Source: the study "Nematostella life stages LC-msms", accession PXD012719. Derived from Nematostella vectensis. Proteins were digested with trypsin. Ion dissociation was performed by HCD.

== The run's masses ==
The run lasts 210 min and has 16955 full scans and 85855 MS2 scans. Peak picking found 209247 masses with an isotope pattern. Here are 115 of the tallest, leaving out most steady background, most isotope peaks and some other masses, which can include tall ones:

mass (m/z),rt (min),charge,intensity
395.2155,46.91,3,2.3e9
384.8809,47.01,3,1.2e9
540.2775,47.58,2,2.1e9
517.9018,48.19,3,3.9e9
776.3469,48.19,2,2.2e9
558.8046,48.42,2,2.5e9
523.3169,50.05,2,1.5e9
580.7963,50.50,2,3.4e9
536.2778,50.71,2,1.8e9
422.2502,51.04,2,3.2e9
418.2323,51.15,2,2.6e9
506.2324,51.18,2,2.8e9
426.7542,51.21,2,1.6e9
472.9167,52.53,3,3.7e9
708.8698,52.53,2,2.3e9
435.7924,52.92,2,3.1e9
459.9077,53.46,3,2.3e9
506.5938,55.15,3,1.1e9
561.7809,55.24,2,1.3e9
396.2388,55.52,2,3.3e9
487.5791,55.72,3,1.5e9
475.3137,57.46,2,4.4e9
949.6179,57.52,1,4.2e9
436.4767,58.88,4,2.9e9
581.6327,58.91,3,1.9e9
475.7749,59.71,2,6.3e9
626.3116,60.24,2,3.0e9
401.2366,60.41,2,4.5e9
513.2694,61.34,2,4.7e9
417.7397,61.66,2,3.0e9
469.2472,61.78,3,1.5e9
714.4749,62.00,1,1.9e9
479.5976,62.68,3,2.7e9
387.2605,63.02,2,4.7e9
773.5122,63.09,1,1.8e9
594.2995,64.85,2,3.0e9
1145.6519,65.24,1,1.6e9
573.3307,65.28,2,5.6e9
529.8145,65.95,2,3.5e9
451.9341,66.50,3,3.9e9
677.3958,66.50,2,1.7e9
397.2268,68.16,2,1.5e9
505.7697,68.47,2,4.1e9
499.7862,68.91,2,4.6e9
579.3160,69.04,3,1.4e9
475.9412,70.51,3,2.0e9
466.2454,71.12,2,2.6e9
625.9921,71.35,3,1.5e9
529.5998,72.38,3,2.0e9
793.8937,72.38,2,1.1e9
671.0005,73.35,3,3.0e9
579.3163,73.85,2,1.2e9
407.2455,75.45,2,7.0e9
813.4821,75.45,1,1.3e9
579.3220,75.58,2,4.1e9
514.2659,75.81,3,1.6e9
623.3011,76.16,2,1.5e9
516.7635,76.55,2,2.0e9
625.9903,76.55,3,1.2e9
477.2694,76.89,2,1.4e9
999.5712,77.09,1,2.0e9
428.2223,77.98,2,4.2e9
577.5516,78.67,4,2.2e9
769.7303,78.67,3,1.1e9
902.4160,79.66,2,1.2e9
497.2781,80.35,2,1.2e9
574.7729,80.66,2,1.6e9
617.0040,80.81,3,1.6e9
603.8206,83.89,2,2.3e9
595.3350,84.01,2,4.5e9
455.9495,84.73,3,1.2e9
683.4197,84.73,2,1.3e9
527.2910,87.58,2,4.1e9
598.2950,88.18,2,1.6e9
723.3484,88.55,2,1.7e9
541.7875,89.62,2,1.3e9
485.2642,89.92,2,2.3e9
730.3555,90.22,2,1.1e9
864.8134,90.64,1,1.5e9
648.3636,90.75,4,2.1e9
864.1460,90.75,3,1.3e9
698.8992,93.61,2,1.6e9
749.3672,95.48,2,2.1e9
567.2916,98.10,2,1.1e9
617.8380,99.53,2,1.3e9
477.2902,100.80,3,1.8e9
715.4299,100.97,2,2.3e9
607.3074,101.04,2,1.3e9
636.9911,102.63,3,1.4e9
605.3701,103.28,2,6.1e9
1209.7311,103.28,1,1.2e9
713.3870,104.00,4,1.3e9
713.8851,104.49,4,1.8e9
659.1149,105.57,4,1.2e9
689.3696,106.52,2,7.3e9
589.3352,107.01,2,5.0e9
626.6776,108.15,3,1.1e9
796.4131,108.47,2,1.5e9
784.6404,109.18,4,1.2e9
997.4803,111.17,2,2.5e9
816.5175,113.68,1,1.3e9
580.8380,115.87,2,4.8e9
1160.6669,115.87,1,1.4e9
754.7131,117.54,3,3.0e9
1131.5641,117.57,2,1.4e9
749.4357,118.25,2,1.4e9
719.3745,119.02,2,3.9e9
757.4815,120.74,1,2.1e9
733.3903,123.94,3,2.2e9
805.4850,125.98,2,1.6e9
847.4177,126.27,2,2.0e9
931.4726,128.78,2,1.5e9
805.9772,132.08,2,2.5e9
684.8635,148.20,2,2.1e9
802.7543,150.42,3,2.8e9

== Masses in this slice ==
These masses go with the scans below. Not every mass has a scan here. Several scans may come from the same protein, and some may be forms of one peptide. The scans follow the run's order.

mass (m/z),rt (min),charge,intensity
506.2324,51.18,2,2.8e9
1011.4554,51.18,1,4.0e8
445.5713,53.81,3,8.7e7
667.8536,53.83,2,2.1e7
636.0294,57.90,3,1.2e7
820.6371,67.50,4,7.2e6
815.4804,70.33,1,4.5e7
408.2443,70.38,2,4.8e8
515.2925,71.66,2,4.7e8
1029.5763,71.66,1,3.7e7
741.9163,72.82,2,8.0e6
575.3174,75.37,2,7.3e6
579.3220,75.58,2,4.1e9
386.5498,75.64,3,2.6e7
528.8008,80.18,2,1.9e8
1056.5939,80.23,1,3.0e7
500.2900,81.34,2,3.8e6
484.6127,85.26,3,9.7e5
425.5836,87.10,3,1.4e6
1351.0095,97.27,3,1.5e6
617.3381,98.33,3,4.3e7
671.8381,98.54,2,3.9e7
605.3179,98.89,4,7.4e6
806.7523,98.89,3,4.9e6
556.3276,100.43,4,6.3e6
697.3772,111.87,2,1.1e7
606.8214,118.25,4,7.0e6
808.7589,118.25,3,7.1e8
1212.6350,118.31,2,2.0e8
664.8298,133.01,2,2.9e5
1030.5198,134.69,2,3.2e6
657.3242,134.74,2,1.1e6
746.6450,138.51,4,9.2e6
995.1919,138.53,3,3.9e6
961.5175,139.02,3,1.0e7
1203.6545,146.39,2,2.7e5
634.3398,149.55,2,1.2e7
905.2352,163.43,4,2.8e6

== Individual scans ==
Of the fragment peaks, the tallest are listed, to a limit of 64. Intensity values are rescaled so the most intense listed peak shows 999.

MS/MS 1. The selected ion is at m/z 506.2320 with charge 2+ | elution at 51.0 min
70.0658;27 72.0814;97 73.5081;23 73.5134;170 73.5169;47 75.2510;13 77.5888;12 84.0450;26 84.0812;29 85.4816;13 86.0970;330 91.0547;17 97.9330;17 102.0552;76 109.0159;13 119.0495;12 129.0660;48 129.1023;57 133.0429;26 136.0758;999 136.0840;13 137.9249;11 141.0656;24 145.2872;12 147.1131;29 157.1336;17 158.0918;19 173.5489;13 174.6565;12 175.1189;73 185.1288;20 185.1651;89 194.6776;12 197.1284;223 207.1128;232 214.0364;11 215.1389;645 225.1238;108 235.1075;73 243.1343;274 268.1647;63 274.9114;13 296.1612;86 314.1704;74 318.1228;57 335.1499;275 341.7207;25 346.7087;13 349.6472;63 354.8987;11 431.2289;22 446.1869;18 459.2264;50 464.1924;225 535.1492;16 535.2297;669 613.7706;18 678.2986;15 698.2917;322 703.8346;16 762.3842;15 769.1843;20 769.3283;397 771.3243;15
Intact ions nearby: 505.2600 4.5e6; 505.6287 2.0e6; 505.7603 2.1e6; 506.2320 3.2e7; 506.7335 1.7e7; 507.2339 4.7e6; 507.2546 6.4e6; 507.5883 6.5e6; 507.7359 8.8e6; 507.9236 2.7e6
Peak identities: y(1) +R = 175.1189; y(2) +C[+57.0215] = 335.1499; y(3) +E = 464.1924; y(4) +A = 535.2297; y(5) +Y = 698.2917; y(5)++ = 349.6472; y(6) +A = 769.3283; b(2) +EL = 243.1343; b(3) +A = 314.1704; y(1)-NH3 = 158.0918; y(2)-NH3 = 318.1228; b(2)-H2O = 225.1238; b(3)-H2O = 296.1612; b(4)-H2O = 459.2264; a(1) = 102.0552; a(2) = 215.1389; int(LA-CO) = 157.1336; int(LA) = 185.1288; int(AY-CO) = 207.1128; int(AY) = 235.1075; E-H2O immonium = 84.0450; L/I immonium = 86.0970; C(cam) immonium = 133.0429; Y immonium = 136.0758
Leading candidate: ELAYAEC[+57.0215]R (99%)
Source protein: Vitellogenin (NEMVEDRAFT_v1g205229, A7S177)

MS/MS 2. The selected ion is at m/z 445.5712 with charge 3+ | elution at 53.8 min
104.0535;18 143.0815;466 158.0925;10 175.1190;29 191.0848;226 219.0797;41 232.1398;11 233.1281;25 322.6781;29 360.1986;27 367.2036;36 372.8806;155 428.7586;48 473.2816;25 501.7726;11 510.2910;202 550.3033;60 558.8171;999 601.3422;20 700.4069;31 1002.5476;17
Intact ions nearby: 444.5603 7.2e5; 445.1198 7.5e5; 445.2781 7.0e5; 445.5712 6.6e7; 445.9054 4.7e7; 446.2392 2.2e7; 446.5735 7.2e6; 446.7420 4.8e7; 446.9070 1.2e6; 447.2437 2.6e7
Peak identities: y(1) +R = 175.1190; y(2) +G = 232.1398; y(3) +Q = 360.1986; y(4) +I = 473.2816; y(5) +Q = 601.3422; y(6) +V = 700.4069; y(7)++ +R = 428.7586; y(8)++ +Y = 510.2910; y(9)++ +P = 558.8171; y(9)+++ = 372.8806; b(2) +SM = 219.0797; y(1)-NH3 = 158.0925; y(8)-NH3 = 1002.5476; y(8)-NH3++ = 501.7726; y(9)-NH3++ = 550.3033; a(2) = 191.0848; M immonium = 104.0535
Leading candidate: SMPYRVQIQGR (99%)
Source protein: Vitellogenin (NEMVEDRAFT_v1g205229, A7S177)

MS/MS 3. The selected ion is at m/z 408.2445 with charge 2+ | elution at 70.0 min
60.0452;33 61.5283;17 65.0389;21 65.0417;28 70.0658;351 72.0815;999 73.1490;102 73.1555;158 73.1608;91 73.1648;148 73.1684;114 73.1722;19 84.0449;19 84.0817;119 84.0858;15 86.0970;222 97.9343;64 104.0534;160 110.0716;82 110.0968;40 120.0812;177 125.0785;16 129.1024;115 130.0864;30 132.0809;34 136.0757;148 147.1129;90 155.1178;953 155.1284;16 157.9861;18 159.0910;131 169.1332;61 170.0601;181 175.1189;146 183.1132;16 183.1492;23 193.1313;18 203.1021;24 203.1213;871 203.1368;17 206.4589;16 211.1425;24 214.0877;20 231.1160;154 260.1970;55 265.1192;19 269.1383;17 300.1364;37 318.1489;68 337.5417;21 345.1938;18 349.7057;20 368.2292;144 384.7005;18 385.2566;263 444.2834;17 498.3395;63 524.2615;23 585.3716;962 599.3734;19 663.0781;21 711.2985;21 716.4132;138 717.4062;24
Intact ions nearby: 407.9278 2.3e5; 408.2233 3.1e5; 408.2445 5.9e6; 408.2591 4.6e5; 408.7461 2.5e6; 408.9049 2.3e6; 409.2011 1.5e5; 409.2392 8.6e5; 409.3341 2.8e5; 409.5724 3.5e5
Peak identities: y(1) +R = 175.1189; y(3) +PI = 385.2566; y(4) +L = 498.3395; y(5) +S = 585.3716; y(6) +M = 716.4132; b(2) +VM = 231.1160; b(3) +S = 318.1489; y(3)-NH3 = 368.2292; y(6)-H2O++ = 349.7057; b(3)-H2O = 300.1364; a(2) = 203.1213; int(LP-CO) = 183.1492; int(LP) = 211.1425; S immonium = 60.0452; P immonium = 70.0658; V immonium = 72.0815; L/I immonium = 86.0970; M immonium = 104.0534
Leading candidate: VMSLPIR (99%)
Source protein: Vitellogenin (NEMVEDRAFT_v1g205229, A7S177)

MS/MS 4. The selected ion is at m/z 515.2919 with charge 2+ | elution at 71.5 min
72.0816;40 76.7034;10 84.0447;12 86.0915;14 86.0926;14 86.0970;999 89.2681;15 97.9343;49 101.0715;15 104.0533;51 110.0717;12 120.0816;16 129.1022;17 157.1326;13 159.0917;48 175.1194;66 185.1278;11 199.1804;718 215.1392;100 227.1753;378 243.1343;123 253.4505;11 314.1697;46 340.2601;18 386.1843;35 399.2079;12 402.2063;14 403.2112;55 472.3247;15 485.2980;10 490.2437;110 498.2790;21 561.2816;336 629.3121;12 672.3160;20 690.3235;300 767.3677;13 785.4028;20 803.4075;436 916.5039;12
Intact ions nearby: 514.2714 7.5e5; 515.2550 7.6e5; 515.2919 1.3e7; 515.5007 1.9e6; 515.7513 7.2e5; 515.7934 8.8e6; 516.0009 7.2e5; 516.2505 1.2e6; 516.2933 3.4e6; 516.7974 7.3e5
Peak identities: y(1) +R = 175.1194; y(3) +PM = 403.2112; y(4) +S = 490.2437; y(5) +A = 561.2816; y(6) +E = 690.3235; y(7) +I = 803.4075; y(7)++ = 402.2063; b(2) +LI = 227.1753; b(3) +I = 340.2601; y(3)-NH3 = 386.1843; y(6)-H2O = 672.3160; y(7)-H2O = 785.4028; a(2) = 199.1804; int(IE-CO) = 215.1392; int(IE) = 243.1343; int(IEA) = 314.1697; E-H2O immonium = 84.0447; L/I immonium = 86.0970; M immonium = 104.0533
Leading candidate: LIIEASPMR (99%)
Source protein: Vitellogenin (NEMVEDRAFT_v1g205229, A7S177)

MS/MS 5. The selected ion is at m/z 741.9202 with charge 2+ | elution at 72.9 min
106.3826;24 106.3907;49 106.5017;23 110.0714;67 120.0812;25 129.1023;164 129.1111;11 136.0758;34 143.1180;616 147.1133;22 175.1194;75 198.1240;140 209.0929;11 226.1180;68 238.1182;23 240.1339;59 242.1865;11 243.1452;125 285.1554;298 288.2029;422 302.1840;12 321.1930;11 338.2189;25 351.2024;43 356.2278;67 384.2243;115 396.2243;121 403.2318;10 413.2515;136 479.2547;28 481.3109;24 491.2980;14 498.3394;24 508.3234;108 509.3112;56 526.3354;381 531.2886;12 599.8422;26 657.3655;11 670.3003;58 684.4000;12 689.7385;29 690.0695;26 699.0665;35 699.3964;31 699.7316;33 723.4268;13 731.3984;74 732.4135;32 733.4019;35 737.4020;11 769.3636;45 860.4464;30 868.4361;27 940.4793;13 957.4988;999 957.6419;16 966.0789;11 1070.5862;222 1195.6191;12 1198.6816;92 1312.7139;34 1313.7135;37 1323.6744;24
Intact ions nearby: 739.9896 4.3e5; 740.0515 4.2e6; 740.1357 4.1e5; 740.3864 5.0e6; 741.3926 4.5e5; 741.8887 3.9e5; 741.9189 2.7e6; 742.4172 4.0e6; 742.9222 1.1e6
Peak identities: y(1) +R = 175.1194; y(2) +I = 288.2029; y(3) +D = 403.2318; y(4) +Q = 531.2886; y(6) +SL = 731.3984; y(7) +E = 860.4464; y(8) +P = 957.4988; y(8)++ = 479.2547; y(9) +L = 1070.5862; y(10) +K = 1198.6816; y(10)++ = 599.8422; y(11) +N = 1312.7139; b(2) +[+57.0215]-IN = 285.1554; b(3) +K = 413.2515; b(4) +L = 526.3354; b(10) = 1195.6191; y(8)-NH3 = 940.4793; b(3)-NH3 = 396.2243; b(4)-H2O = 508.3234; b(4)-NH3 = 509.3112; a(1) = 143.1180; a(4) = 498.3394; p-NH3++ = 733.4019; int(KL) = 242.1865; int(NK) = 243.1452; int(NKL) = 356.2278; int(PESLQD) = 670.3003; y(11) M+1 = 1313.7135
Leading candidate: [+57.0215]-INKLPESLQDIR (85%)
Source protein: Vitellogenin (NEMVEDRAFT_v1g205229, A7S177)

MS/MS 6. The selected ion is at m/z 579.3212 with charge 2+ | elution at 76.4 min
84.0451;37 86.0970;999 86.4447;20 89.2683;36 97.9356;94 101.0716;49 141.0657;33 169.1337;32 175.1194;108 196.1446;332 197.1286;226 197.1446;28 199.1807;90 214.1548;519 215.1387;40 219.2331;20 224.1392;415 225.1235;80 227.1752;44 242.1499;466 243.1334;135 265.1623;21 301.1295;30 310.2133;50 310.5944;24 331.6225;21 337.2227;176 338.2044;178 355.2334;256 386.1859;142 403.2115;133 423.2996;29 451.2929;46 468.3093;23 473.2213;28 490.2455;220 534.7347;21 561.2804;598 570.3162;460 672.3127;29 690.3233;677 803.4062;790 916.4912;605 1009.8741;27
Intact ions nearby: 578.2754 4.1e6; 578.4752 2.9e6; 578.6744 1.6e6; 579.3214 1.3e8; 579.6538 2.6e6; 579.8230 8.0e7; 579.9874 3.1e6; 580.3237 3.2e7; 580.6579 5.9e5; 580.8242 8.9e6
Relative to scan 4, this peptide measures about 128.06 Da heavier. Recurring here: that scan's y(1), y(3), y(4), y(5), y(6) and y(7). Moved by the same mass: that scan's b(2) to 355.2334 (b(3) here).
Peak identities: y(1) +R = 175.1194; y(3) +PM = 403.2115; y(4) +S = 490.2455; y(5) +A = 561.2804; y(6) +E = 690.3233; y(7) +I = 803.4062; y(8) +I = 916.4912; b(2) +QL = 242.1499; b(3) +I = 355.2334; y(3)-NH3 = 386.1859; y(4)-NH3 = 473.2213; y(6)-H2O = 672.3127; b(2)-H2O = 224.1392; b(2)-NH3 = 225.1235; b(3)-H2O = 337.2227; b(3)-NH3 = 338.2044; b(4)-NH3 = 451.2929; a(1) = 101.0716; a(2) = 214.1548; p-H2O++ = 570.3162; int(LI-CO) = 199.1807; int(IE-CO) = 215.1387; int(LI) = 227.1752; int(IE) = 243.1334; E-H2O immonium = 84.0451; L/I immonium = 86.0970
Leading candidate: QLIIEASPMR (99%)
Source protein: Vitellogenin (NEMVEDRAFT_v1g205229, A7S177)

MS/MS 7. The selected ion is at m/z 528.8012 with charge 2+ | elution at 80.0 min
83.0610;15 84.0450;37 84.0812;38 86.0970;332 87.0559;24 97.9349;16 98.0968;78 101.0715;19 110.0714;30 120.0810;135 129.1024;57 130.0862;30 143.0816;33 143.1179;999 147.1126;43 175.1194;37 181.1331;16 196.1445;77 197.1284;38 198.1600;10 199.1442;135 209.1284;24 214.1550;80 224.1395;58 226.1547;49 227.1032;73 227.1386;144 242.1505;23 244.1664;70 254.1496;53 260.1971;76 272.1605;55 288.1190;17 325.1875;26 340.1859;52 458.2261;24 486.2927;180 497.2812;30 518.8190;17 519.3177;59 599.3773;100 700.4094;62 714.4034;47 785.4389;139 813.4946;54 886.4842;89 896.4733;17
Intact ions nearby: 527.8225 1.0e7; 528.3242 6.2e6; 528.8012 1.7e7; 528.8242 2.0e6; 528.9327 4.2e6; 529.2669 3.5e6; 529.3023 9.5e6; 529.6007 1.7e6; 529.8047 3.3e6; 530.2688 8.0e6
Peak identities: y(1) +K = 147.1126; y(2) +L = 260.1971; y(4) +PE = 486.2927; y(5) +L = 599.3773; y(6) +D = 714.4034; y(7) +A = 785.4389; y(8) +T = 886.4842; b(2) +[+57.0215]-LT = 272.1605; b(4) +AD = 458.2261; y(1)-H2O = 129.1024; y(1)-NH3 = 130.0862; b(2)-H2O = 254.1496; b(3)-H2O = 325.1875; a(1) = 143.1179; a(2) = 244.1664; int(PE) = 227.1032; int(TAD) = 288.1190; int(LPE) = 340.1859; E-H2O immonium = 84.0450; K-NH3 immonium = 84.0812; L/I immonium = 86.0970
Leading candidate: [+57.0215]-LTADLPELK (85%)
Source protein: Vitellogenin (NEMVEDRAFT_v1g205229, A7S177)

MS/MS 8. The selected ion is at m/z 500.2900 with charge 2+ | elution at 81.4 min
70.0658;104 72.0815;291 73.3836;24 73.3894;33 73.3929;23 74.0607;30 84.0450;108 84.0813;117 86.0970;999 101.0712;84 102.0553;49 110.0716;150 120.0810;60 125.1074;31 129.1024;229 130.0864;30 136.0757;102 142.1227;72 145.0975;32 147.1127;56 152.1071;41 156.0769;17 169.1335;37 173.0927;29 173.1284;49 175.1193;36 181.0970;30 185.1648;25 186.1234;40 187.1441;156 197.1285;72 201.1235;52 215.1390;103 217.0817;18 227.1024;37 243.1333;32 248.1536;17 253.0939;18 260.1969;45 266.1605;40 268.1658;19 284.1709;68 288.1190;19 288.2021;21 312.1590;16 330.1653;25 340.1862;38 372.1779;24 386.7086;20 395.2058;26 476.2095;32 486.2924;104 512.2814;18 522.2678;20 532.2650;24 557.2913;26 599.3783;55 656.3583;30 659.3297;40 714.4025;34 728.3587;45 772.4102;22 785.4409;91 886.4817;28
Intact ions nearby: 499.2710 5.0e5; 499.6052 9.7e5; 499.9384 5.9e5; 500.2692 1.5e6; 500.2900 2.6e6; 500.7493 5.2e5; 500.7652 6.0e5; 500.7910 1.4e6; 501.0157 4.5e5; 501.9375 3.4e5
Compared with scan 7, the neutral mass is about 57.02 Da lighter. The peaks in common include scan 7's y(1), y(2), y(4), y(5), y(6), y(7) and y(8). Shifted by that mass: scan 7's b(2) to 215.1390.
Peak identities: y(1) +K = 147.1127; y(2) +L = 260.1969; y(4) +PE = 486.2924; y(5) +L = 599.3783; y(6) +D = 714.4025; y(7) +A = 785.4409; y(8) +T = 886.4817; b(2) +LT = 215.1390; y(1)-H2O = 129.1024; y(1)-NH3 = 130.0864; b(2)-H2O = 197.1285; b(3)-H2O = 268.1658; a(2) = 187.1441; int(TA-CO) = 145.0975; int(TA) = 173.0927; int(PE) = 227.1024; int(EL) = 243.1333; int(TAD) = 288.1190; int(LPE) = 340.1862; P immonium = 70.0658; T immonium = 74.0607; E-H2O immonium = 84.0450; K-NH3 immonium = 84.0813; L/I immonium = 86.0970; E immonium = 102.0553
Leading candidate: LTADLPELK (99%)
Source protein: Vitellogenin (NEMVEDRAFT_v1g205229, A7S177)
Further peaks fit a co-eluting peptide: GKIEEVLSELDHK (3+, m/z 499.60): b(2) = 186.1234; y(2) = 284.1709; y(4) = 512.2814; b(5) = 557.2913; b(6) = 656.3583; y(6) = 728.3587

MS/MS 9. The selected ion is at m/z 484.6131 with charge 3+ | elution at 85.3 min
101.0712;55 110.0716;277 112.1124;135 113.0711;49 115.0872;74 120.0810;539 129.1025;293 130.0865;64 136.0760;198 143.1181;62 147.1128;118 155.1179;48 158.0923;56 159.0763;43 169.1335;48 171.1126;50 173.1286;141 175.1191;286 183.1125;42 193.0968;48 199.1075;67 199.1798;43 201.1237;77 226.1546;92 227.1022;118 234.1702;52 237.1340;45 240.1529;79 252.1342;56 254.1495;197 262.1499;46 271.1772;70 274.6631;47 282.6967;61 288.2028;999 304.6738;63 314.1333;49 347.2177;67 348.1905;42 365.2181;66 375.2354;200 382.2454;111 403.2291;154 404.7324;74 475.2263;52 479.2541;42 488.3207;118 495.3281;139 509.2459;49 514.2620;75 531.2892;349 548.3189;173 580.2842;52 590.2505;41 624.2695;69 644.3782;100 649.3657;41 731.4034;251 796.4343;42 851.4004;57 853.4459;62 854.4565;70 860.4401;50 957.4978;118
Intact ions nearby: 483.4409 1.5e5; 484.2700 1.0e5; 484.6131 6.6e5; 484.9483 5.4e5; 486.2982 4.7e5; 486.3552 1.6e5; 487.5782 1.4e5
Relative to scan 5, the neutral mass is about 31.01 Da lighter. Recurring here: scan 5's y(1), y(2), y(3), y(4), y(6), y(7), y(8) and y(8)++. Moved by the same mass: that scan's b(2) to 254.1495, b(3) to 382.2454, b(4) to 495.3281.
Peak identities: y(1) +R = 175.1191; y(2) +I = 288.2028; y(3) +D = 403.2291; y(4) +Q = 531.2892; y(5) +L = 644.3782; y(6) +S = 731.4034; y(7) +E = 860.4401; y(8) +P = 957.4978; y(8)++ = 479.2541; b(2) +[+26.0157]-IN = 254.1495; b(3) +K = 382.2454; b(4) +L = 495.3281; b(7)++ +PES = 404.7324; y(1)-NH3 = 158.0923; y(2)-NH3 = 271.1772; y(4)-NH3 = 514.2620; b(3)-NH3 = 365.2181; b(3)-NH3++ = 183.1125; a(1) = 112.1124; a(2) = 226.1546; int(SL-CO) = 173.1286; int(PE-CO) = 199.1075; int(SL) = 201.1237; int(PE) = 227.1022; int(PES) = 314.1333; Q immonium = 101.0712
Leading candidate: [+26.0157]-INKLPESLQDIR (90%)
Source protein: Vitellogenin (NEMVEDRAFT_v1g205229, A7S177)

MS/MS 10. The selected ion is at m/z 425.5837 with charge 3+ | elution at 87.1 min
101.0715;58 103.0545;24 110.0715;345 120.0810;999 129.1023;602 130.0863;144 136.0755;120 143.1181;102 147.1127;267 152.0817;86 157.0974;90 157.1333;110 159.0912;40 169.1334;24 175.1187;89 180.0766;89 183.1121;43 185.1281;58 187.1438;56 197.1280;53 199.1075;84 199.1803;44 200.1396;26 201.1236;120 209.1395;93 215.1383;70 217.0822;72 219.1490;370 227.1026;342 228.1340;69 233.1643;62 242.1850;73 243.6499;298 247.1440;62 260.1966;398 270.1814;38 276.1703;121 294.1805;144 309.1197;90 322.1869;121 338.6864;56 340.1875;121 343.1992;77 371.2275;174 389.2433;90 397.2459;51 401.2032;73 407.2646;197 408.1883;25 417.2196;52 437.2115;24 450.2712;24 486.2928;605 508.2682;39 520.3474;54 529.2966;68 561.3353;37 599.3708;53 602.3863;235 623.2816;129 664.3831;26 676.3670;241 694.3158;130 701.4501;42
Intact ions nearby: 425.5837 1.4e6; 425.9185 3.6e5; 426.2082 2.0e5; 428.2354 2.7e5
Against scan 7, the neutral mass is about 218.14 Da heavier. Recurring here: scan 7's y(1), y(2), y(4) and y(5). Shifted by that mass: that scan's b(4) to 676.3670 (b(6) here).
Peak identities: y(1) +K = 147.1127; y(2) +L = 260.1966; y(3) +E = 389.2433; y(4) +P = 486.2928; y(4)++ = 243.6499; y(5) +L = 599.3708; b(2) +FK = 276.1703; b(5) +LTA = 561.3353; b(6) +D = 676.3670; b(6)++ = 338.6864; y(1)-H2O = 129.1023; y(1)-NH3 = 130.0863; y(2)-H2O = 242.1850; y(3)-H2O = 371.2275; int(LT-CO) = 187.1438; int(LT-H2O) = 197.1280; int(PE-CO) = 199.1075; int(LT) = 215.1383; int(PE) = 227.1026; int(LPE) = 340.1875; int(LTAD) = 401.2032; F immonium = 120.0810
Leading candidate: FKLTADLPELK (99%)
Source protein: Vitellogenin (NEMVEDRAFT_v1g205229, A7S177)

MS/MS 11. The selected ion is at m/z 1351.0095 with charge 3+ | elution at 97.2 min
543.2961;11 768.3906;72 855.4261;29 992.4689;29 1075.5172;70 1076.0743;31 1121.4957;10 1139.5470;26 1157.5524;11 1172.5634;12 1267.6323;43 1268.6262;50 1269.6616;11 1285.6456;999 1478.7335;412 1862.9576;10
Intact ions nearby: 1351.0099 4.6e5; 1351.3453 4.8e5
Peak identities: y(6) = 768.3906; y(7) +S = 855.4261; y(9) +GY = 1075.5172; y(10) +P = 1172.5634; y(11) +L = 1285.6456; y(11)-H2O = 1267.6323; y(11)-NH3 = 1268.6262
Leading candidate: DFPINITFN[+0.9840]YQTRQLIIEASPM[+15.9949]RLPGYSPETFFK (20%); alternatively DFPIN[+0.9840]ITFNYQTRQLIIEASPM[+15.9949]RLPGYSPETFFK (20%); alternatively DFPINITFNYQTRQ[+0.9840]LIIEASPM[+15.9949]RLPGYSPETFFK (5%); alternatively DFPINITFNYQTRQLIIEASPM[+15.9949]RLPGYSPETFFK via the M+1 peak (5%)
Source protein: Vitellogenin (NEMVEDRAFT_v1g205229, A7S177), if the peptide is right

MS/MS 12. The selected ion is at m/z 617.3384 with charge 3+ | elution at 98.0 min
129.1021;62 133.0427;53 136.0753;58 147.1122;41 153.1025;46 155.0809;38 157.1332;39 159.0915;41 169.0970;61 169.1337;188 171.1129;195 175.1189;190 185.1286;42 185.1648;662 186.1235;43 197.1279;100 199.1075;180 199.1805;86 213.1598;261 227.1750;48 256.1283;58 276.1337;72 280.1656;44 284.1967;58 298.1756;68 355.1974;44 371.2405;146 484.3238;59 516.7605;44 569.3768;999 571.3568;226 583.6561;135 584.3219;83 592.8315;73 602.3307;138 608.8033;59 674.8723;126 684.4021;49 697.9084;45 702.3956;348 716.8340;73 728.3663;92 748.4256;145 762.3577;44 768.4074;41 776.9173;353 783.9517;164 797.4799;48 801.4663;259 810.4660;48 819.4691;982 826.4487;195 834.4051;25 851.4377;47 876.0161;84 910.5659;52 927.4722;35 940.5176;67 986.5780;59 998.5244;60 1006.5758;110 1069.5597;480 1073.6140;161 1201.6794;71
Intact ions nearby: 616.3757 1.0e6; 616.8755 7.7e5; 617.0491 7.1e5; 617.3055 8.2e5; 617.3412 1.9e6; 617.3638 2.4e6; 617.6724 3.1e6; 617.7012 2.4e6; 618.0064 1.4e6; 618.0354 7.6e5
Peak identities: none
Leading candidate: no reliable match

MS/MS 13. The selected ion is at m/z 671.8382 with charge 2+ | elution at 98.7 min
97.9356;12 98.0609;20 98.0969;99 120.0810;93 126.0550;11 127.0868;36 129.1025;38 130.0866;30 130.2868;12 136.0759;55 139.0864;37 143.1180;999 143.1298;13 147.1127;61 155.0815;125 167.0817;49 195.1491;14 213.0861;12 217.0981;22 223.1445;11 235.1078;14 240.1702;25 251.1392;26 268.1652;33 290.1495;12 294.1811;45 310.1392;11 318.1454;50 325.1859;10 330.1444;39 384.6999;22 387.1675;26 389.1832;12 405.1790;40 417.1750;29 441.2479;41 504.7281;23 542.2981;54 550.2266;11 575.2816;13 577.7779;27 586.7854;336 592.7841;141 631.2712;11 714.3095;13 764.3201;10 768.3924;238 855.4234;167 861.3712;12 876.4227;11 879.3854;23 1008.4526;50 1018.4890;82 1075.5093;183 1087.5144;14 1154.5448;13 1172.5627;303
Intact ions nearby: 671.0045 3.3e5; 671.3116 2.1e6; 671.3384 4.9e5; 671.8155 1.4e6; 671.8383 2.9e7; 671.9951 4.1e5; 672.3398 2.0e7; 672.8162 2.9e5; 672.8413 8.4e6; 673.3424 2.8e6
Peak identities: y(1) +K = 147.1127; y(2) +F = 294.1811; y(3) +F = 441.2479; y(4) +T = 542.2981; y(6) +PE = 768.3924; y(6)++ = 384.6999; y(7) +S = 855.4234; y(8) +Y = 1018.4890; y(9) +G = 1075.5093; y(10) +P = 1172.5627; y(10)++ = 586.7854; b(2) +[+57.0215]-LP = 268.1652; b(3) +G = 325.1859; b(5) +YS = 575.2816; y(1)-H2O = 129.1025; y(1)-NH3 = 130.0866; y(10)-H2O = 1154.5448; y(10)-H2O++ = 577.7779; a(1) = 143.1180; a(2) = 240.1702; int(PG-CO) = 127.0868; int(PG) = 155.0815; int(PGY) = 318.1454; int(PGYS) = 405.1790; int(PGYSPE) = 631.2712; F immonium = 120.0810; Y immonium = 136.0759
Leading candidate: [+57.0215]-LPGYSPETFFK (85%)
Source protein: Vitellogenin (NEMVEDRAFT_v1g205229, A7S177)

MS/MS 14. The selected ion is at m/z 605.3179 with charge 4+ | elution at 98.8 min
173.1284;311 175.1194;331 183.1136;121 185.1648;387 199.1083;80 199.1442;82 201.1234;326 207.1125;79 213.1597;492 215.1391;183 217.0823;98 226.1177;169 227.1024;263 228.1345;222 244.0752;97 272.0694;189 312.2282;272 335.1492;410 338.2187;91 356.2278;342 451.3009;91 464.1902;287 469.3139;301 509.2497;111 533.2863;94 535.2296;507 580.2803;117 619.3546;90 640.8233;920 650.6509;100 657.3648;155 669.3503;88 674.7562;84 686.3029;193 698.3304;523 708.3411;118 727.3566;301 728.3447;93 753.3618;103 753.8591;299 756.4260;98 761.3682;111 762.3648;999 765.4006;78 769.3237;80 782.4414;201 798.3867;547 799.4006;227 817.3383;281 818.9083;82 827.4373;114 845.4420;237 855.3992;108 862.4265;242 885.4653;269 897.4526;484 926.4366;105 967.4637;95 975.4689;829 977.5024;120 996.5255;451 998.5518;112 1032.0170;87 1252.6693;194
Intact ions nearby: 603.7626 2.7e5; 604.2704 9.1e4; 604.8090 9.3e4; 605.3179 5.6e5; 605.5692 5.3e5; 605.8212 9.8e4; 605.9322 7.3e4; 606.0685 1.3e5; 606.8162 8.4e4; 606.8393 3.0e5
Against scan 1, this peptide measures about 1406.79 Da heavier. Shared peaks include that scan's y(1), y(2), y(3), y(4) and y(6).
Peak identities: y(1) +R = 175.1194; y(2) +C[+57.0215] = 335.1492; y(3) +E = 464.1902; y(4) +A = 535.2296; y(6) +AY = 769.3237; y(10)++ = 640.8233; y(11)++ +D = 698.3304; y(12)++ +Q = 762.3648; y(13)++ +L = 818.9083; y(14)++ +S = 862.4265; y(16)++ +PE = 975.4689; y(16)+++ = 650.6509; y(17)++ +L = 1032.0170; b(2) +IN = 228.1345; b(3) +K = 356.2278; b(4) +L = 469.3139; b(7) +PES = 782.4414; y(12)-H2O++ = 753.3618; y(12)-NH3++ = 753.8591; b(3)-H2O = 338.2187; b(4)-H2O = 451.3009; int(SL-CO) = 173.1284; int(SL-H2O) = 183.1136; int(PE-CO) = 199.1083; int(SL) = 201.1234; int(ES) = 217.0823; int(PE) = 227.1024
Leading candidate: INKLPESLQDIRELAYAEC[+57.0215]R (99%)
Source protein: Vitellogenin (NEMVEDRAFT_v1g205229, A7S177)

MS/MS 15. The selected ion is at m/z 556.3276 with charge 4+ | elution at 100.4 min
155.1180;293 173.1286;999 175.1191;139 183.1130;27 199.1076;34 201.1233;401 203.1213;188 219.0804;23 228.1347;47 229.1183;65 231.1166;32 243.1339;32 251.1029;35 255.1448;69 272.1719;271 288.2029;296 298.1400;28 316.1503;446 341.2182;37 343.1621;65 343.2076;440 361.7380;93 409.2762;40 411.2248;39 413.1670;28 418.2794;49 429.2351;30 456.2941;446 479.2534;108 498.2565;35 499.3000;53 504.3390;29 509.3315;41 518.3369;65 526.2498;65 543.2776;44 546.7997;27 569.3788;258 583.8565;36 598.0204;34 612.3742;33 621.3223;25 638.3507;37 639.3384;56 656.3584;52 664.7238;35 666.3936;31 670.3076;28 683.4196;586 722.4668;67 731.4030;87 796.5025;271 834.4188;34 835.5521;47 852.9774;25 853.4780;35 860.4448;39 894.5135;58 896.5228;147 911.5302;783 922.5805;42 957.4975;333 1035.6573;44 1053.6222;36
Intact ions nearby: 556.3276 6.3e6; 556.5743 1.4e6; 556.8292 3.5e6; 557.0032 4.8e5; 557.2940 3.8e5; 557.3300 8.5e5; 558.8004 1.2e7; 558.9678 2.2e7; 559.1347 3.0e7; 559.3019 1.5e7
Compared with scan 5, this peptide measures about 739.46 Da heavier. Shared peaks include that scan's y(1), y(2), y(6), y(7), y(8) and y(8)++.
Peak identities: y(1) +R = 175.1191; y(2) +I = 288.2029; y(6) = 731.4030; y(7) +E = 860.4448; y(8) +P = 957.4975; y(8)++ = 479.2534; y(15)++ = 896.5228; y(15)+++ = 598.0204; y(17)+++ +SL = 664.7238; b(2) +VM = 231.1166; a(2) = 203.1213
Leading candidate: VMSLPIRINKLPESLQDIR (90%)
Source protein: Vitellogenin (NEMVEDRAFT_v1g205229, A7S177)

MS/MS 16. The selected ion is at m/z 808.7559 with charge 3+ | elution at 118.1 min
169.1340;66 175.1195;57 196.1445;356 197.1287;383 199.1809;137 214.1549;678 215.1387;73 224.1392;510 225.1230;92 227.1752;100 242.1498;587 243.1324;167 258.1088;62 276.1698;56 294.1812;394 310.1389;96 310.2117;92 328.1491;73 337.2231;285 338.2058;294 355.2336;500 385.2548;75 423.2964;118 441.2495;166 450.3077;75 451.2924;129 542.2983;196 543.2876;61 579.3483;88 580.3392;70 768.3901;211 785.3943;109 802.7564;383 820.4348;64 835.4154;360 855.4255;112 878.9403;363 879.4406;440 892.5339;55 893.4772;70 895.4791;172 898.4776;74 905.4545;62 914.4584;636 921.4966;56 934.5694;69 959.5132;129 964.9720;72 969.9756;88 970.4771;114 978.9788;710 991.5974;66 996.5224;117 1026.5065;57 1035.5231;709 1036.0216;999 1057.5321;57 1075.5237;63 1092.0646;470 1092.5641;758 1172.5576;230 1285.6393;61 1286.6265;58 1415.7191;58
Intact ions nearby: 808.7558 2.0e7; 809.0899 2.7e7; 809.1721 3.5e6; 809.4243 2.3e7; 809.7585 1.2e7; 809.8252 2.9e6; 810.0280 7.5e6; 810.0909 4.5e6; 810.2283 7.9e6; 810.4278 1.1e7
Against scan 13, this peptide measures about 1081.58 Da heavier. Recurring here: scan 13's y(2), y(3), y(4), y(6), y(7) and y(10).
Peak identities: y(2) +FK = 294.1812; y(3) +F = 441.2495; y(4) +T = 542.2983; y(6) +PE = 768.3901; y(7) +S = 855.4255; y(10) +PGY = 1172.5576; y(11) +L = 1285.6393; y(15)++ = 878.9403; y(16)++ +A = 914.4584; y(17)++ +E = 978.9788; y(18)++ +I = 1035.5231; y(19)++ +I = 1092.0646; b(2) +QL = 242.1498; b(3) +I = 355.2336; y(2)-H2O = 276.1698; y(16)-H2O++ = 905.4545; y(17)-H2O++ = 969.9756; b(2)-H2O = 224.1392; b(2)-NH3 = 225.1230; b(3)-H2O = 337.2231; b(3)-NH3 = 338.2058; b(4)-H2O = 450.3077; b(4)-NH3 = 451.2924; b(5)-H2O = 579.3483; b(5)-NH3 = 580.3392; b(15)-NH3++ = 820.4348; b(19)-NH3++ = 1057.5321; a(2) = 214.1549; p-H2O+++ = 802.7564; int(LI-CO) = 199.1809; int(IE-CO) = 215.1387; int(LI) = 227.1752; int(IE) = 243.1324; int(PET-H2O) = 310.1389; int(PET) = 328.1491; y(15)++ M+1 = 879.4406; y(17)-H2O++ M+1 = 970.4771; y(18)++ M+1 = 1036.0216; y(19)++ M+1 = 1092.5641
Leading candidate: QLIIEASPMRLPGYSPETFFK (99%)
Source protein: Vitellogenin (NEMVEDRAFT_v1g205229, A7S177)

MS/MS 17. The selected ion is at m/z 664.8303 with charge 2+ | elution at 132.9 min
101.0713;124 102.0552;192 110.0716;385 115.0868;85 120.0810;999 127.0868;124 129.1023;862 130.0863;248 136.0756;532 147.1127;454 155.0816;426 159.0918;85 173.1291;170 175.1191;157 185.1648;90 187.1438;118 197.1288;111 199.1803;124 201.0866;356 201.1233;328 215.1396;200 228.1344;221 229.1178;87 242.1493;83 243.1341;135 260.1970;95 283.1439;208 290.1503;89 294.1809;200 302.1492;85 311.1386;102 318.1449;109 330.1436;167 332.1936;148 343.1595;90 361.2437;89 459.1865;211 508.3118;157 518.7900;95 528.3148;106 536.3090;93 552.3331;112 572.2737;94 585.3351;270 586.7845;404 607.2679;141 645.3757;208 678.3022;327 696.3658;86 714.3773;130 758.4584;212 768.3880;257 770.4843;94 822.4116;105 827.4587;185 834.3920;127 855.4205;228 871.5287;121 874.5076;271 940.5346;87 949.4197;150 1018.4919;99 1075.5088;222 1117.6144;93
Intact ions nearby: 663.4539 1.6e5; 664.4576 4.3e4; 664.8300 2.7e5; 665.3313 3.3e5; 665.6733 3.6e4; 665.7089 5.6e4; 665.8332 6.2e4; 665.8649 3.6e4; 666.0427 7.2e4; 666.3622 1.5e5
Relative to scan 13, this peptide measures about 14.02 Da lighter. Recurring here: scan 13's y(1), y(2), y(6), y(7), y(8), y(9) and y(10)++.
Peak identities: y(1) +K = 147.1127; y(2) +F = 294.1809; y(6) = 768.3880; y(7) +S = 855.4205; y(8) +Y = 1018.4919; y(9) +G = 1075.5088; y(10)++ +P = 586.7845; y(1)-NH3 = 130.0863; a(1) = 129.1023; int(PGY) = 318.1449; E immonium = 102.0552; F immonium = 120.0810; Y immonium = 136.0756
Leading candidate: [+43.0058]-LPGYSPETFFK (90%)
Source protein: Vitellogenin (NEMVEDRAFT_v1g205229, A7S177)

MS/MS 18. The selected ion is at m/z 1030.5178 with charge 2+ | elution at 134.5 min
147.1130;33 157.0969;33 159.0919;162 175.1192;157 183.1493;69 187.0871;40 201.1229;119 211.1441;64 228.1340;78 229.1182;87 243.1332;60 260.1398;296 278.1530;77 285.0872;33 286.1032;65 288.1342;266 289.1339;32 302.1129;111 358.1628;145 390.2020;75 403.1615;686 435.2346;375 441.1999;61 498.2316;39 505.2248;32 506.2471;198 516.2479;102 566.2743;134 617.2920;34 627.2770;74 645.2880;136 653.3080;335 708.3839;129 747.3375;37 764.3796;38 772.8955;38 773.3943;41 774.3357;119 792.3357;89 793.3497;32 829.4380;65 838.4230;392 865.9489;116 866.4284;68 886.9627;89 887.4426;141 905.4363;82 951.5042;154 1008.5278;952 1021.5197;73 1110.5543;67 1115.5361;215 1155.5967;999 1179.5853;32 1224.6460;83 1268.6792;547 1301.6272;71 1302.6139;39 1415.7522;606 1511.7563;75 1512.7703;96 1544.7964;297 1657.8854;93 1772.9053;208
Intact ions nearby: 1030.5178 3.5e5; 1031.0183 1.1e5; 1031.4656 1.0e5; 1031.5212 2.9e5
Peak identities: y(1) +R = 175.1192; y(3) +PY = 435.2346; y(4) +M = 566.2743; y(5) +S = 653.3080; y(6) +K[+57.0215] = 838.4230; y(7) +I = 951.5042; y(8) +G = 1008.5278; y(9) +F = 1155.5967; y(10) +L = 1268.6792; y(11) +F = 1415.7522; y(11)++ = 708.3839; y(12) +E = 1544.7964; y(12)++ = 772.8955; y(13) +L = 1657.8854; y(13)++ = 829.4380; y(14) +D = 1772.9053; y(14)++ = 886.9627; b(2) +TW = 288.1342; b(3) +D = 403.1615; b(4) +L = 516.2479; b(5) +E = 645.2880; b(7) +FL = 905.4363; y(12)-NH3++ = 764.3796; b(4)-H2O = 498.2316; b(5)-H2O = 627.2770; b(6)-H2O = 774.3357; a(2) = 260.1398; a(5) = 617.2920; p-H2O++ = 1021.5197; int(DL-CO) = 201.1229; int(DL) = 229.1182; int(LE) = 243.1332; int(WD) = 302.1129; int(DLE) = 358.1628; int(LEF) = 390.2020; W immonium = 159.0919; y(12)++ M+1 = 773.3943
Leading candidate: TWDLEFLFGIK[+57.0215]SMPYR (90%)
Source protein: Vitellogenin (NEMVEDRAFT_v1g205229, A7S177)

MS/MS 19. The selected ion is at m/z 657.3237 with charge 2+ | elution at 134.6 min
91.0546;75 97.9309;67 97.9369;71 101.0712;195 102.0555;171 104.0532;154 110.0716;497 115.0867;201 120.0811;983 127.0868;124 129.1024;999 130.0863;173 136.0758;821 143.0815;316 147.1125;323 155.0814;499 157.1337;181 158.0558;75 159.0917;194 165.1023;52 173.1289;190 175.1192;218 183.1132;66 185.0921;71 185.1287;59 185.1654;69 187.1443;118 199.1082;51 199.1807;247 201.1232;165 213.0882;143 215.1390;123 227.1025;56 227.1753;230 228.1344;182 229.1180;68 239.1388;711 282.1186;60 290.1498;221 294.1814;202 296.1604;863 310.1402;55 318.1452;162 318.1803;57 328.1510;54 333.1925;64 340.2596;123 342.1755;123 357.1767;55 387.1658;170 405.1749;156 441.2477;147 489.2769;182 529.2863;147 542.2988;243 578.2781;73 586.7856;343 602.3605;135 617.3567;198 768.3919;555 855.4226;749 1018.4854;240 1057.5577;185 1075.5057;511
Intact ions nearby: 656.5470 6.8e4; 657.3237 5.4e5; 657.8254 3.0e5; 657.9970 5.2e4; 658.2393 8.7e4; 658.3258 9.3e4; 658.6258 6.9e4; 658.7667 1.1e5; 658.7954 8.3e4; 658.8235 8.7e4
Relative to scan 13, the neutral mass is about 29.03 Da lighter. Shared peaks include that scan's y(2), y(3), y(4), y(6), y(7), y(8), y(9) and y(10)++. Shifted by that mass: that scan's b(2) to 239.1388, b(3) to 296.1604.
Peak identities: y(1) +K = 147.1125; y(2) +F = 294.1814; y(3) +F = 441.2477; y(4) +T = 542.2988; y(6) +PE = 768.3919; y(7) +S = 855.4226; y(8) +Y = 1018.4854; y(9) +G = 1075.5057; y(10)++ +P = 586.7856; b(2) +[+27.9949]-LP = 239.1388; b(3) +G = 296.1604; y(1)-H2O = 129.1024; y(1)-NH3 = 130.0863; int(PG-CO) = 127.0868; int(PG) = 155.0814; int(SP) = 185.0921; int(PE-CO) = 199.1082; int(PE) = 227.1025; int(PET-H2O) = 310.1402; int(PGY) = 318.1452; int(PET) = 328.1510; int(PGYS) = 405.1749; E immonium = 102.0555; F immonium = 120.0811; Y immonium = 136.0758
Leading candidate: [+27.9949]-LPGYSPETFFK (85%)
Source protein: Vitellogenin (NEMVEDRAFT_v1g205229, A7S177)

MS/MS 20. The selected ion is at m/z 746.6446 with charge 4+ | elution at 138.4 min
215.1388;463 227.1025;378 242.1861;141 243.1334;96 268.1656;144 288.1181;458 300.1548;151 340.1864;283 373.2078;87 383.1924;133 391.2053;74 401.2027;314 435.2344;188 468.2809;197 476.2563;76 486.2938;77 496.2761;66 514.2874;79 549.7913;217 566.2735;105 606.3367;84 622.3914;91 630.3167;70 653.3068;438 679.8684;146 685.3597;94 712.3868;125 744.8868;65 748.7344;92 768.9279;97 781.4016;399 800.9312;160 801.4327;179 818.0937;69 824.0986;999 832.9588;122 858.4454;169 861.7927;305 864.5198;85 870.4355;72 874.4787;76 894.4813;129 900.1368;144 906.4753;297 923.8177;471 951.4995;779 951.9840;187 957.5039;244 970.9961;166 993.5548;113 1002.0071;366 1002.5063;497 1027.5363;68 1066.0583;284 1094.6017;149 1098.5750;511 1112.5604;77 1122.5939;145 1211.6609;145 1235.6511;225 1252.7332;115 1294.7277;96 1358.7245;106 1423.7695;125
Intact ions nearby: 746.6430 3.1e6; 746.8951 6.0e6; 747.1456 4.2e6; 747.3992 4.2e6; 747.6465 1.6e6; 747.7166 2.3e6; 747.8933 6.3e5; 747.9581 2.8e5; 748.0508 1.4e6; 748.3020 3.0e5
Compared with scan 18, this peptide measures about 923.53 Da heavier. The peaks in common include that scan's y(3), y(4) and y(5).
Peak identities: y(3) +PYR = 435.2344; y(4) +M = 566.2735; y(5) +S = 653.3068; y(6) +K = 781.4016; y(6)++ = 391.2053; y(7) +I = 894.4813; y(8) +G = 951.4995; y(8)++ = 476.2563; y(9) +F = 1098.5750; y(9)++ = 549.7913; y(10) +L = 1211.6609; y(10)++ = 606.3367; y(11) +F = 1358.7245; y(11)++ = 679.8684; y(13)++ +LE = 800.9312; y(14)++ +D = 858.4454; y(16)++ +TW = 1002.0071; y(17)++ +K = 1066.0583; y(18)++ +L = 1122.5939; y(18)+++ = 748.7344; y(20)++ +PE = 1235.6511; y(20)+++ = 824.0986; y(21)+++ +L = 861.7927; y(22)+++ +D = 900.1368; y(23)+++ +A = 923.8177; y(24)+++ +T = 957.5039; b(2) +LT = 215.1388; b(4) +AD = 401.2027; b(5) +L = 514.2874; b(3)-H2O = 268.1656; b(4)-H2O = 383.1924; b(5)-H2O = 496.2761; a(4) = 373.2078; a(5) = 486.2938; int(PE) = 227.1025; int(LK) = 242.1861; int(EL) = 243.1334; int(TAD) = 288.1181; int(ADL) = 300.1548; int(LPE) = 340.1864; int(PELK) = 468.2809; y(13)++ M+1 = 801.4327; y(16)++ M+1 = 1002.5063
Leading candidate: LTADLPELKTWDLEFLFGIKSMPYR (99%)
Source protein: Vitellogenin (NEMVEDRAFT_v1g205229, A7S177)

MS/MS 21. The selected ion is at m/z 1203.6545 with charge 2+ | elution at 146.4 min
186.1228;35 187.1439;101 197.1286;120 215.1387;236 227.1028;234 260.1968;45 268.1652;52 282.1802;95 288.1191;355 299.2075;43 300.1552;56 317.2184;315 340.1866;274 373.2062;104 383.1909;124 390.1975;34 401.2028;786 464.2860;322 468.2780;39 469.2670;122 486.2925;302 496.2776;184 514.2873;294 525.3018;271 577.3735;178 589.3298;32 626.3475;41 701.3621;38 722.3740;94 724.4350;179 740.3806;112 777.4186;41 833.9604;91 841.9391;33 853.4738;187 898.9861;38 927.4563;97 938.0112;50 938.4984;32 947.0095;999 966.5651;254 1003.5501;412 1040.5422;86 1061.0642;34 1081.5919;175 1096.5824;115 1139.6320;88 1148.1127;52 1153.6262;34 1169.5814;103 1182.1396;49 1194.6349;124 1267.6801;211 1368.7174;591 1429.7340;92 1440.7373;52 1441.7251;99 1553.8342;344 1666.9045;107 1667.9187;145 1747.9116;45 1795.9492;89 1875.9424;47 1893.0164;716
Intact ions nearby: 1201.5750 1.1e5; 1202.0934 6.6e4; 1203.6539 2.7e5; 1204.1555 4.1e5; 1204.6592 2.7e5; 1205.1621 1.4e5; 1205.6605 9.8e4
Relative to scan 20, this peptide measures about 577.25 Da lighter. The peaks in common include scan 20's b(2), b(4) and b(5). Shifted by that mass, divided by the ion's charge: that scan's y(7) to 317.2184 (y(3) here), y(18)++ to 833.9604 (y(13)++ here), y(20)++ to 947.0095 (y(15)++ here).
Peak identities: y(2) +IK = 260.1968; y(3) +G = 317.2184; y(4) +F = 464.2860; y(5) +L = 577.3735; y(6) +F = 724.4350; y(8) +LE = 966.5651; y(9) +D = 1081.5919; y(10) +W = 1267.6801; y(11) +T = 1368.7174; y(13) +LK[+57.0215] = 1666.9045; y(13)++ = 833.9604; y(14) +E = 1795.9492; y(15) +P = 1893.0164; y(15)++ = 947.0095; y(16)++ +L = 1003.5501; y(17)++ +D = 1061.0642; y(18)++ +A = 1096.5824; b(2) +LT = 215.1387; b(4) +AD = 401.2028; b(5) +L = 514.2873; b(7) +PE = 740.3806; b(8) +L = 853.4738; b(10) +K[+57.0215]T = 1139.6320; b(12) +WD = 1440.7373; b(13) +L = 1553.8342; b(13)++ = 777.4186; b(14)++ +E = 841.9391; y(3)-H2O = 299.2075; y(15)-H2O++ = 938.0112; y(15)-NH3++ = 938.4984; b(2)-H2O = 197.1286; b(3)-H2O = 268.1652; b(4)-H2O = 383.1909; b(5)-H2O = 496.2776; b(7)-H2O = 722.3740; a(2) = 187.1439; a(4) = 373.2062; a(5) = 486.2925; p-H2O++ = 1194.6349; int(PE) = 227.1028; int(TAD) = 288.1191; int(ADL) = 300.1552; int(LPE) = 340.1866; int(PELK[+57.0215]) = 525.3018; int(PELK[+57.0215]T) = 626.3475; y(13) M+1 = 1667.9187
Leading candidate: LTADLPELK[+57.0215]TWDLEFLFGIK (75%)
Source protein: Vitellogenin (NEMVEDRAFT_v1g205229, A7S177), if the peptide is right

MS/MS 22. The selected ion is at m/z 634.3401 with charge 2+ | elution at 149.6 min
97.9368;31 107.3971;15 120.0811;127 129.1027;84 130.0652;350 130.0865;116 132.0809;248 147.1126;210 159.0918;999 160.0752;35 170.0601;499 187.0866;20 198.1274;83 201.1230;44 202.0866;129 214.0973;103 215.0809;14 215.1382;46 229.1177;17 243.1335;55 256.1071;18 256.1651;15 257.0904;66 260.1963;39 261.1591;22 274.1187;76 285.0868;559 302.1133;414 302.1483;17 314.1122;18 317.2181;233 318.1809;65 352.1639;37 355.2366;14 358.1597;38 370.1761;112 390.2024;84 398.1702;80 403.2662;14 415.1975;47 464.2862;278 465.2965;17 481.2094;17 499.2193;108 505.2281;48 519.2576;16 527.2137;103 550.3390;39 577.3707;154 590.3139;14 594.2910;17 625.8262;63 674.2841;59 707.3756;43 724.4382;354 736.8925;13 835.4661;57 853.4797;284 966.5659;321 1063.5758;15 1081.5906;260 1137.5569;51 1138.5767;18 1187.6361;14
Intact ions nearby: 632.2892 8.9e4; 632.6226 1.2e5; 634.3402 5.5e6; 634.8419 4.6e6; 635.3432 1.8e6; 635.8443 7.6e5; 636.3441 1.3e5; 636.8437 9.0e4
Peak identities: y(1) +K = 147.1126; y(2) +I = 260.1963; y(3) +G = 317.2181; y(4) +F = 464.2862; y(5) +L = 577.3707; y(6) +F = 724.4382; y(7) +E = 853.4797; y(8) +L = 966.5659; y(9) +D = 1081.5906; b(2) +WD = 302.1133; b(3) +L = 415.1975; y(1)-H2O = 129.1027; y(1)-NH3 = 130.0865; y(7)-H2O = 835.4661; y(9)-H2O = 1063.5758; a(2) = 274.1187; p-NH3++ = 625.8262; int(DL-CO) = 201.1230; int(LE-CO) = 215.1382; int(DL) = 229.1177; int(LE) = 243.1335; int(FL) = 261.1591; int(LFG) = 318.1809; int(DLE) = 358.1597; int(LEF) = 390.2024; int(DLEF) = 505.2281; F immonium = 120.0811; W immonium = 159.0918
Leading candidate: WDLEFLFGIK (99%)
Source protein: Vitellogenin (NEMVEDRAFT_v1g205229, A7S177)

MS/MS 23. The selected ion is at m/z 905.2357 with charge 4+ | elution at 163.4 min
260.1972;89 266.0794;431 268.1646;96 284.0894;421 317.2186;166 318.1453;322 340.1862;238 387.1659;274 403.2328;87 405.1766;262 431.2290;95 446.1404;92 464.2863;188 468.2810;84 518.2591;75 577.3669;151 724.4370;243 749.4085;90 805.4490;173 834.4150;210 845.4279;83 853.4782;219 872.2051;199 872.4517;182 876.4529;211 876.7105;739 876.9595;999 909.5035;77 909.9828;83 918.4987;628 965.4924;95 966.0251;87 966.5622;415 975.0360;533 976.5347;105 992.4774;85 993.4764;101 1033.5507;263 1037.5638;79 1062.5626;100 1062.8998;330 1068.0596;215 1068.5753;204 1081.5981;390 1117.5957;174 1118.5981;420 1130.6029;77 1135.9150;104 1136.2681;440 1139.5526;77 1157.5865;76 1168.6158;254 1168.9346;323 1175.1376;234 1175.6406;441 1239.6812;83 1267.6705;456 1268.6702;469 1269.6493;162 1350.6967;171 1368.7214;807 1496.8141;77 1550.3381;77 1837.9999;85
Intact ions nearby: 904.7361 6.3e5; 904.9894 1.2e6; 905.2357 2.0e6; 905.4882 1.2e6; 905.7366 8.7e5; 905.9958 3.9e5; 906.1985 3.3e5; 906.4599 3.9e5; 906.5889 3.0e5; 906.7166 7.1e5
Peak identities: y(2) +IK = 260.1972; y(3) +G = 317.2186; y(4) +F = 464.2863; y(5) +L = 577.3669; y(6) +F = 724.4370; y(7) +E = 853.4782; y(8) +L = 966.5622; y(9) +D = 1081.5981; y(10) +W = 1267.6705; y(11) +T = 1368.7214; y(12) +K = 1496.8141; y(13)++ +L = 805.4490; y(15)++ +PE = 918.4987; y(16)++ +L = 975.0360; y(18)++ +AD = 1068.0596; y(19)++ +T = 1118.5981; y(26)+++ = 1033.5507; y(27)+++ +S = 1062.5626; y(29)+++ +GY = 1135.9150; y(30)++++ +P = 876.4529; b(3) +LPG = 268.1646; b(4) +Y = 431.2290; b(5) +S = 518.2591; b(9) = 992.4774; b(10) +F = 1139.5526; b(15)++ = 834.4150; b(21)++ = 1175.1376; y(11)-H2O = 1350.6967; y(15)-H2O++ = 909.5035; y(15)-NH3++ = 909.9828; y(16)-H2O++ = 966.0251; a(4) = 403.2328; int(PGY) = 318.1453; int(LPE) = 340.1862; int(PGYS) = 405.1766; int(PELK) = 468.2810; y(30)++++ M+1 = 876.7105; y(30)++++ M+2 = 876.9595; b(9) M+1 = 993.4764; y(27)+++ M+1 = 1062.8998; b(21)++ M+1 = 1175.6406; y(10) M+1 = 1268.6702
Leading candidate: LPGYSPETFFKLTADLPELKTWDLEFLFGIK via the M+2 peak (99%)
Source protein: Vitellogenin (NEMVEDRAFT_v1g205229, A7S177)

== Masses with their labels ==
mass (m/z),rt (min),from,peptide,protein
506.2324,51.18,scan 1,ELAYAEC[+57.0215]R,Vitellogenin (A7S177)
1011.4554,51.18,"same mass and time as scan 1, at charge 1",ELAYAEC[+57.0215]R,Vitellogenin (A7S177)
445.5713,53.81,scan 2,SMPYRVQIQGR,Vitellogenin (A7S177)
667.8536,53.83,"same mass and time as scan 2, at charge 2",SMPYRVQIQGR,Vitellogenin (A7S177)
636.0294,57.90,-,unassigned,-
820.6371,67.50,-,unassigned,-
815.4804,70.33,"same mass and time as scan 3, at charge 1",VMSLPIR,Vitellogenin (A7S177)
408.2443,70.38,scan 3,VMSLPIR,Vitellogenin (A7S177)
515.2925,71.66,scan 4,LIIEASPMR,Vitellogenin (A7S177)
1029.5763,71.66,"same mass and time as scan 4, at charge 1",LIIEASPMR,Vitellogenin (A7S177)
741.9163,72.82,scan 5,[+57.0215]-INKLPESLQDIR,Vitellogenin (A7S177)
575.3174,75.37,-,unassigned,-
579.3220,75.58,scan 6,QLIIEASPMR,Vitellogenin (A7S177)
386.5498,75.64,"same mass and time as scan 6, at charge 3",QLIIEASPMR,Vitellogenin (A7S177)
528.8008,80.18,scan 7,[+57.0215]-LTADLPELK,Vitellogenin (A7S177)
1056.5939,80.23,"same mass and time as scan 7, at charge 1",[+57.0215]-LTADLPELK,Vitellogenin (A7S177)
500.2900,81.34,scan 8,LTADLPELK,Vitellogenin (A7S177)
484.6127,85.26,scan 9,[+26.0157]-INKLPESLQDIR,Vitellogenin (A7S177)
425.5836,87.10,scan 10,FKLTADLPELK,Vitellogenin (A7S177)
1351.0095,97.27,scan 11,DFPINITFN[+0.9840]YQTRQLIIEASPM[+15.9949]RLPGYSPETFFK (only a guess),"Vitellogenin (A7S177), if the peptide is right"
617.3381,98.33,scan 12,unassigned,-
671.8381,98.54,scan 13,[+57.0215]-LPGYSPETFFK,Vitellogenin (A7S177)
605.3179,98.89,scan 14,INKLPESLQDIRELAYAEC[+57.0215]R,Vitellogenin (A7S177)
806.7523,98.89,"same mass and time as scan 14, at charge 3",INKLPESLQDIRELAYAEC[+57.0215]R,Vitellogenin (A7S177)
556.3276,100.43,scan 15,VMSLPIRINKLPESLQDIR,Vitellogenin (A7S177)
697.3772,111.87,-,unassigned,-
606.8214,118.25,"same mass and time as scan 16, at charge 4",QLIIEASPMRLPGYSPETFFK,Vitellogenin (A7S177)
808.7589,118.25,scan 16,QLIIEASPMRLPGYSPETFFK,Vitellogenin (A7S177)
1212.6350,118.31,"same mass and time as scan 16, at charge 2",QLIIEASPMRLPGYSPETFFK,Vitellogenin (A7S177)
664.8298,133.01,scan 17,[+43.0058]-LPGYSPETFFK,Vitellogenin (A7S177)
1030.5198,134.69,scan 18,TWDLEFLFGIK[+57.0215]SMPYR,Vitellogenin (A7S177)
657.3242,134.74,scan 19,[+27.9949]-LPGYSPETFFK,Vitellogenin (A7S177)
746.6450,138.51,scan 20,LTADLPELKTWDLEFLFGIKSMPYR,Vitellogenin (A7S177)
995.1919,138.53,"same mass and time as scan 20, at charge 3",LTADLPELKTWDLEFLFGIKSMPYR,Vitellogenin (A7S177)
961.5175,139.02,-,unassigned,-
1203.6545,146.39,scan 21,LTADLPELK[+57.0215]TWDLEFLFGIK (uncertain),"Vitellogenin (A7S177), if the peptide is right"
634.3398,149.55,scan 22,WDLEFLFGIK,Vitellogenin (A7S177)
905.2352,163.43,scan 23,LPGYSPETFFKLTADLPELKTWDLEFLFGIK via the M+2 peak,Vitellogenin (A7S177)

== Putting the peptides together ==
- Scans 1, 2, 3, 4, 5, 6, 7, 8, 9, 10, 13, 14, 15, 16, 17, 18, 19, 20, 22 and 23: 16 peptides of Vitellogenin (NEMVEDRAFT_v1g205229, A7S177). These scans cover residues 1163-1214 and 1295-1321 of its 1488 residues. Scans 11 and 21 may belong here too.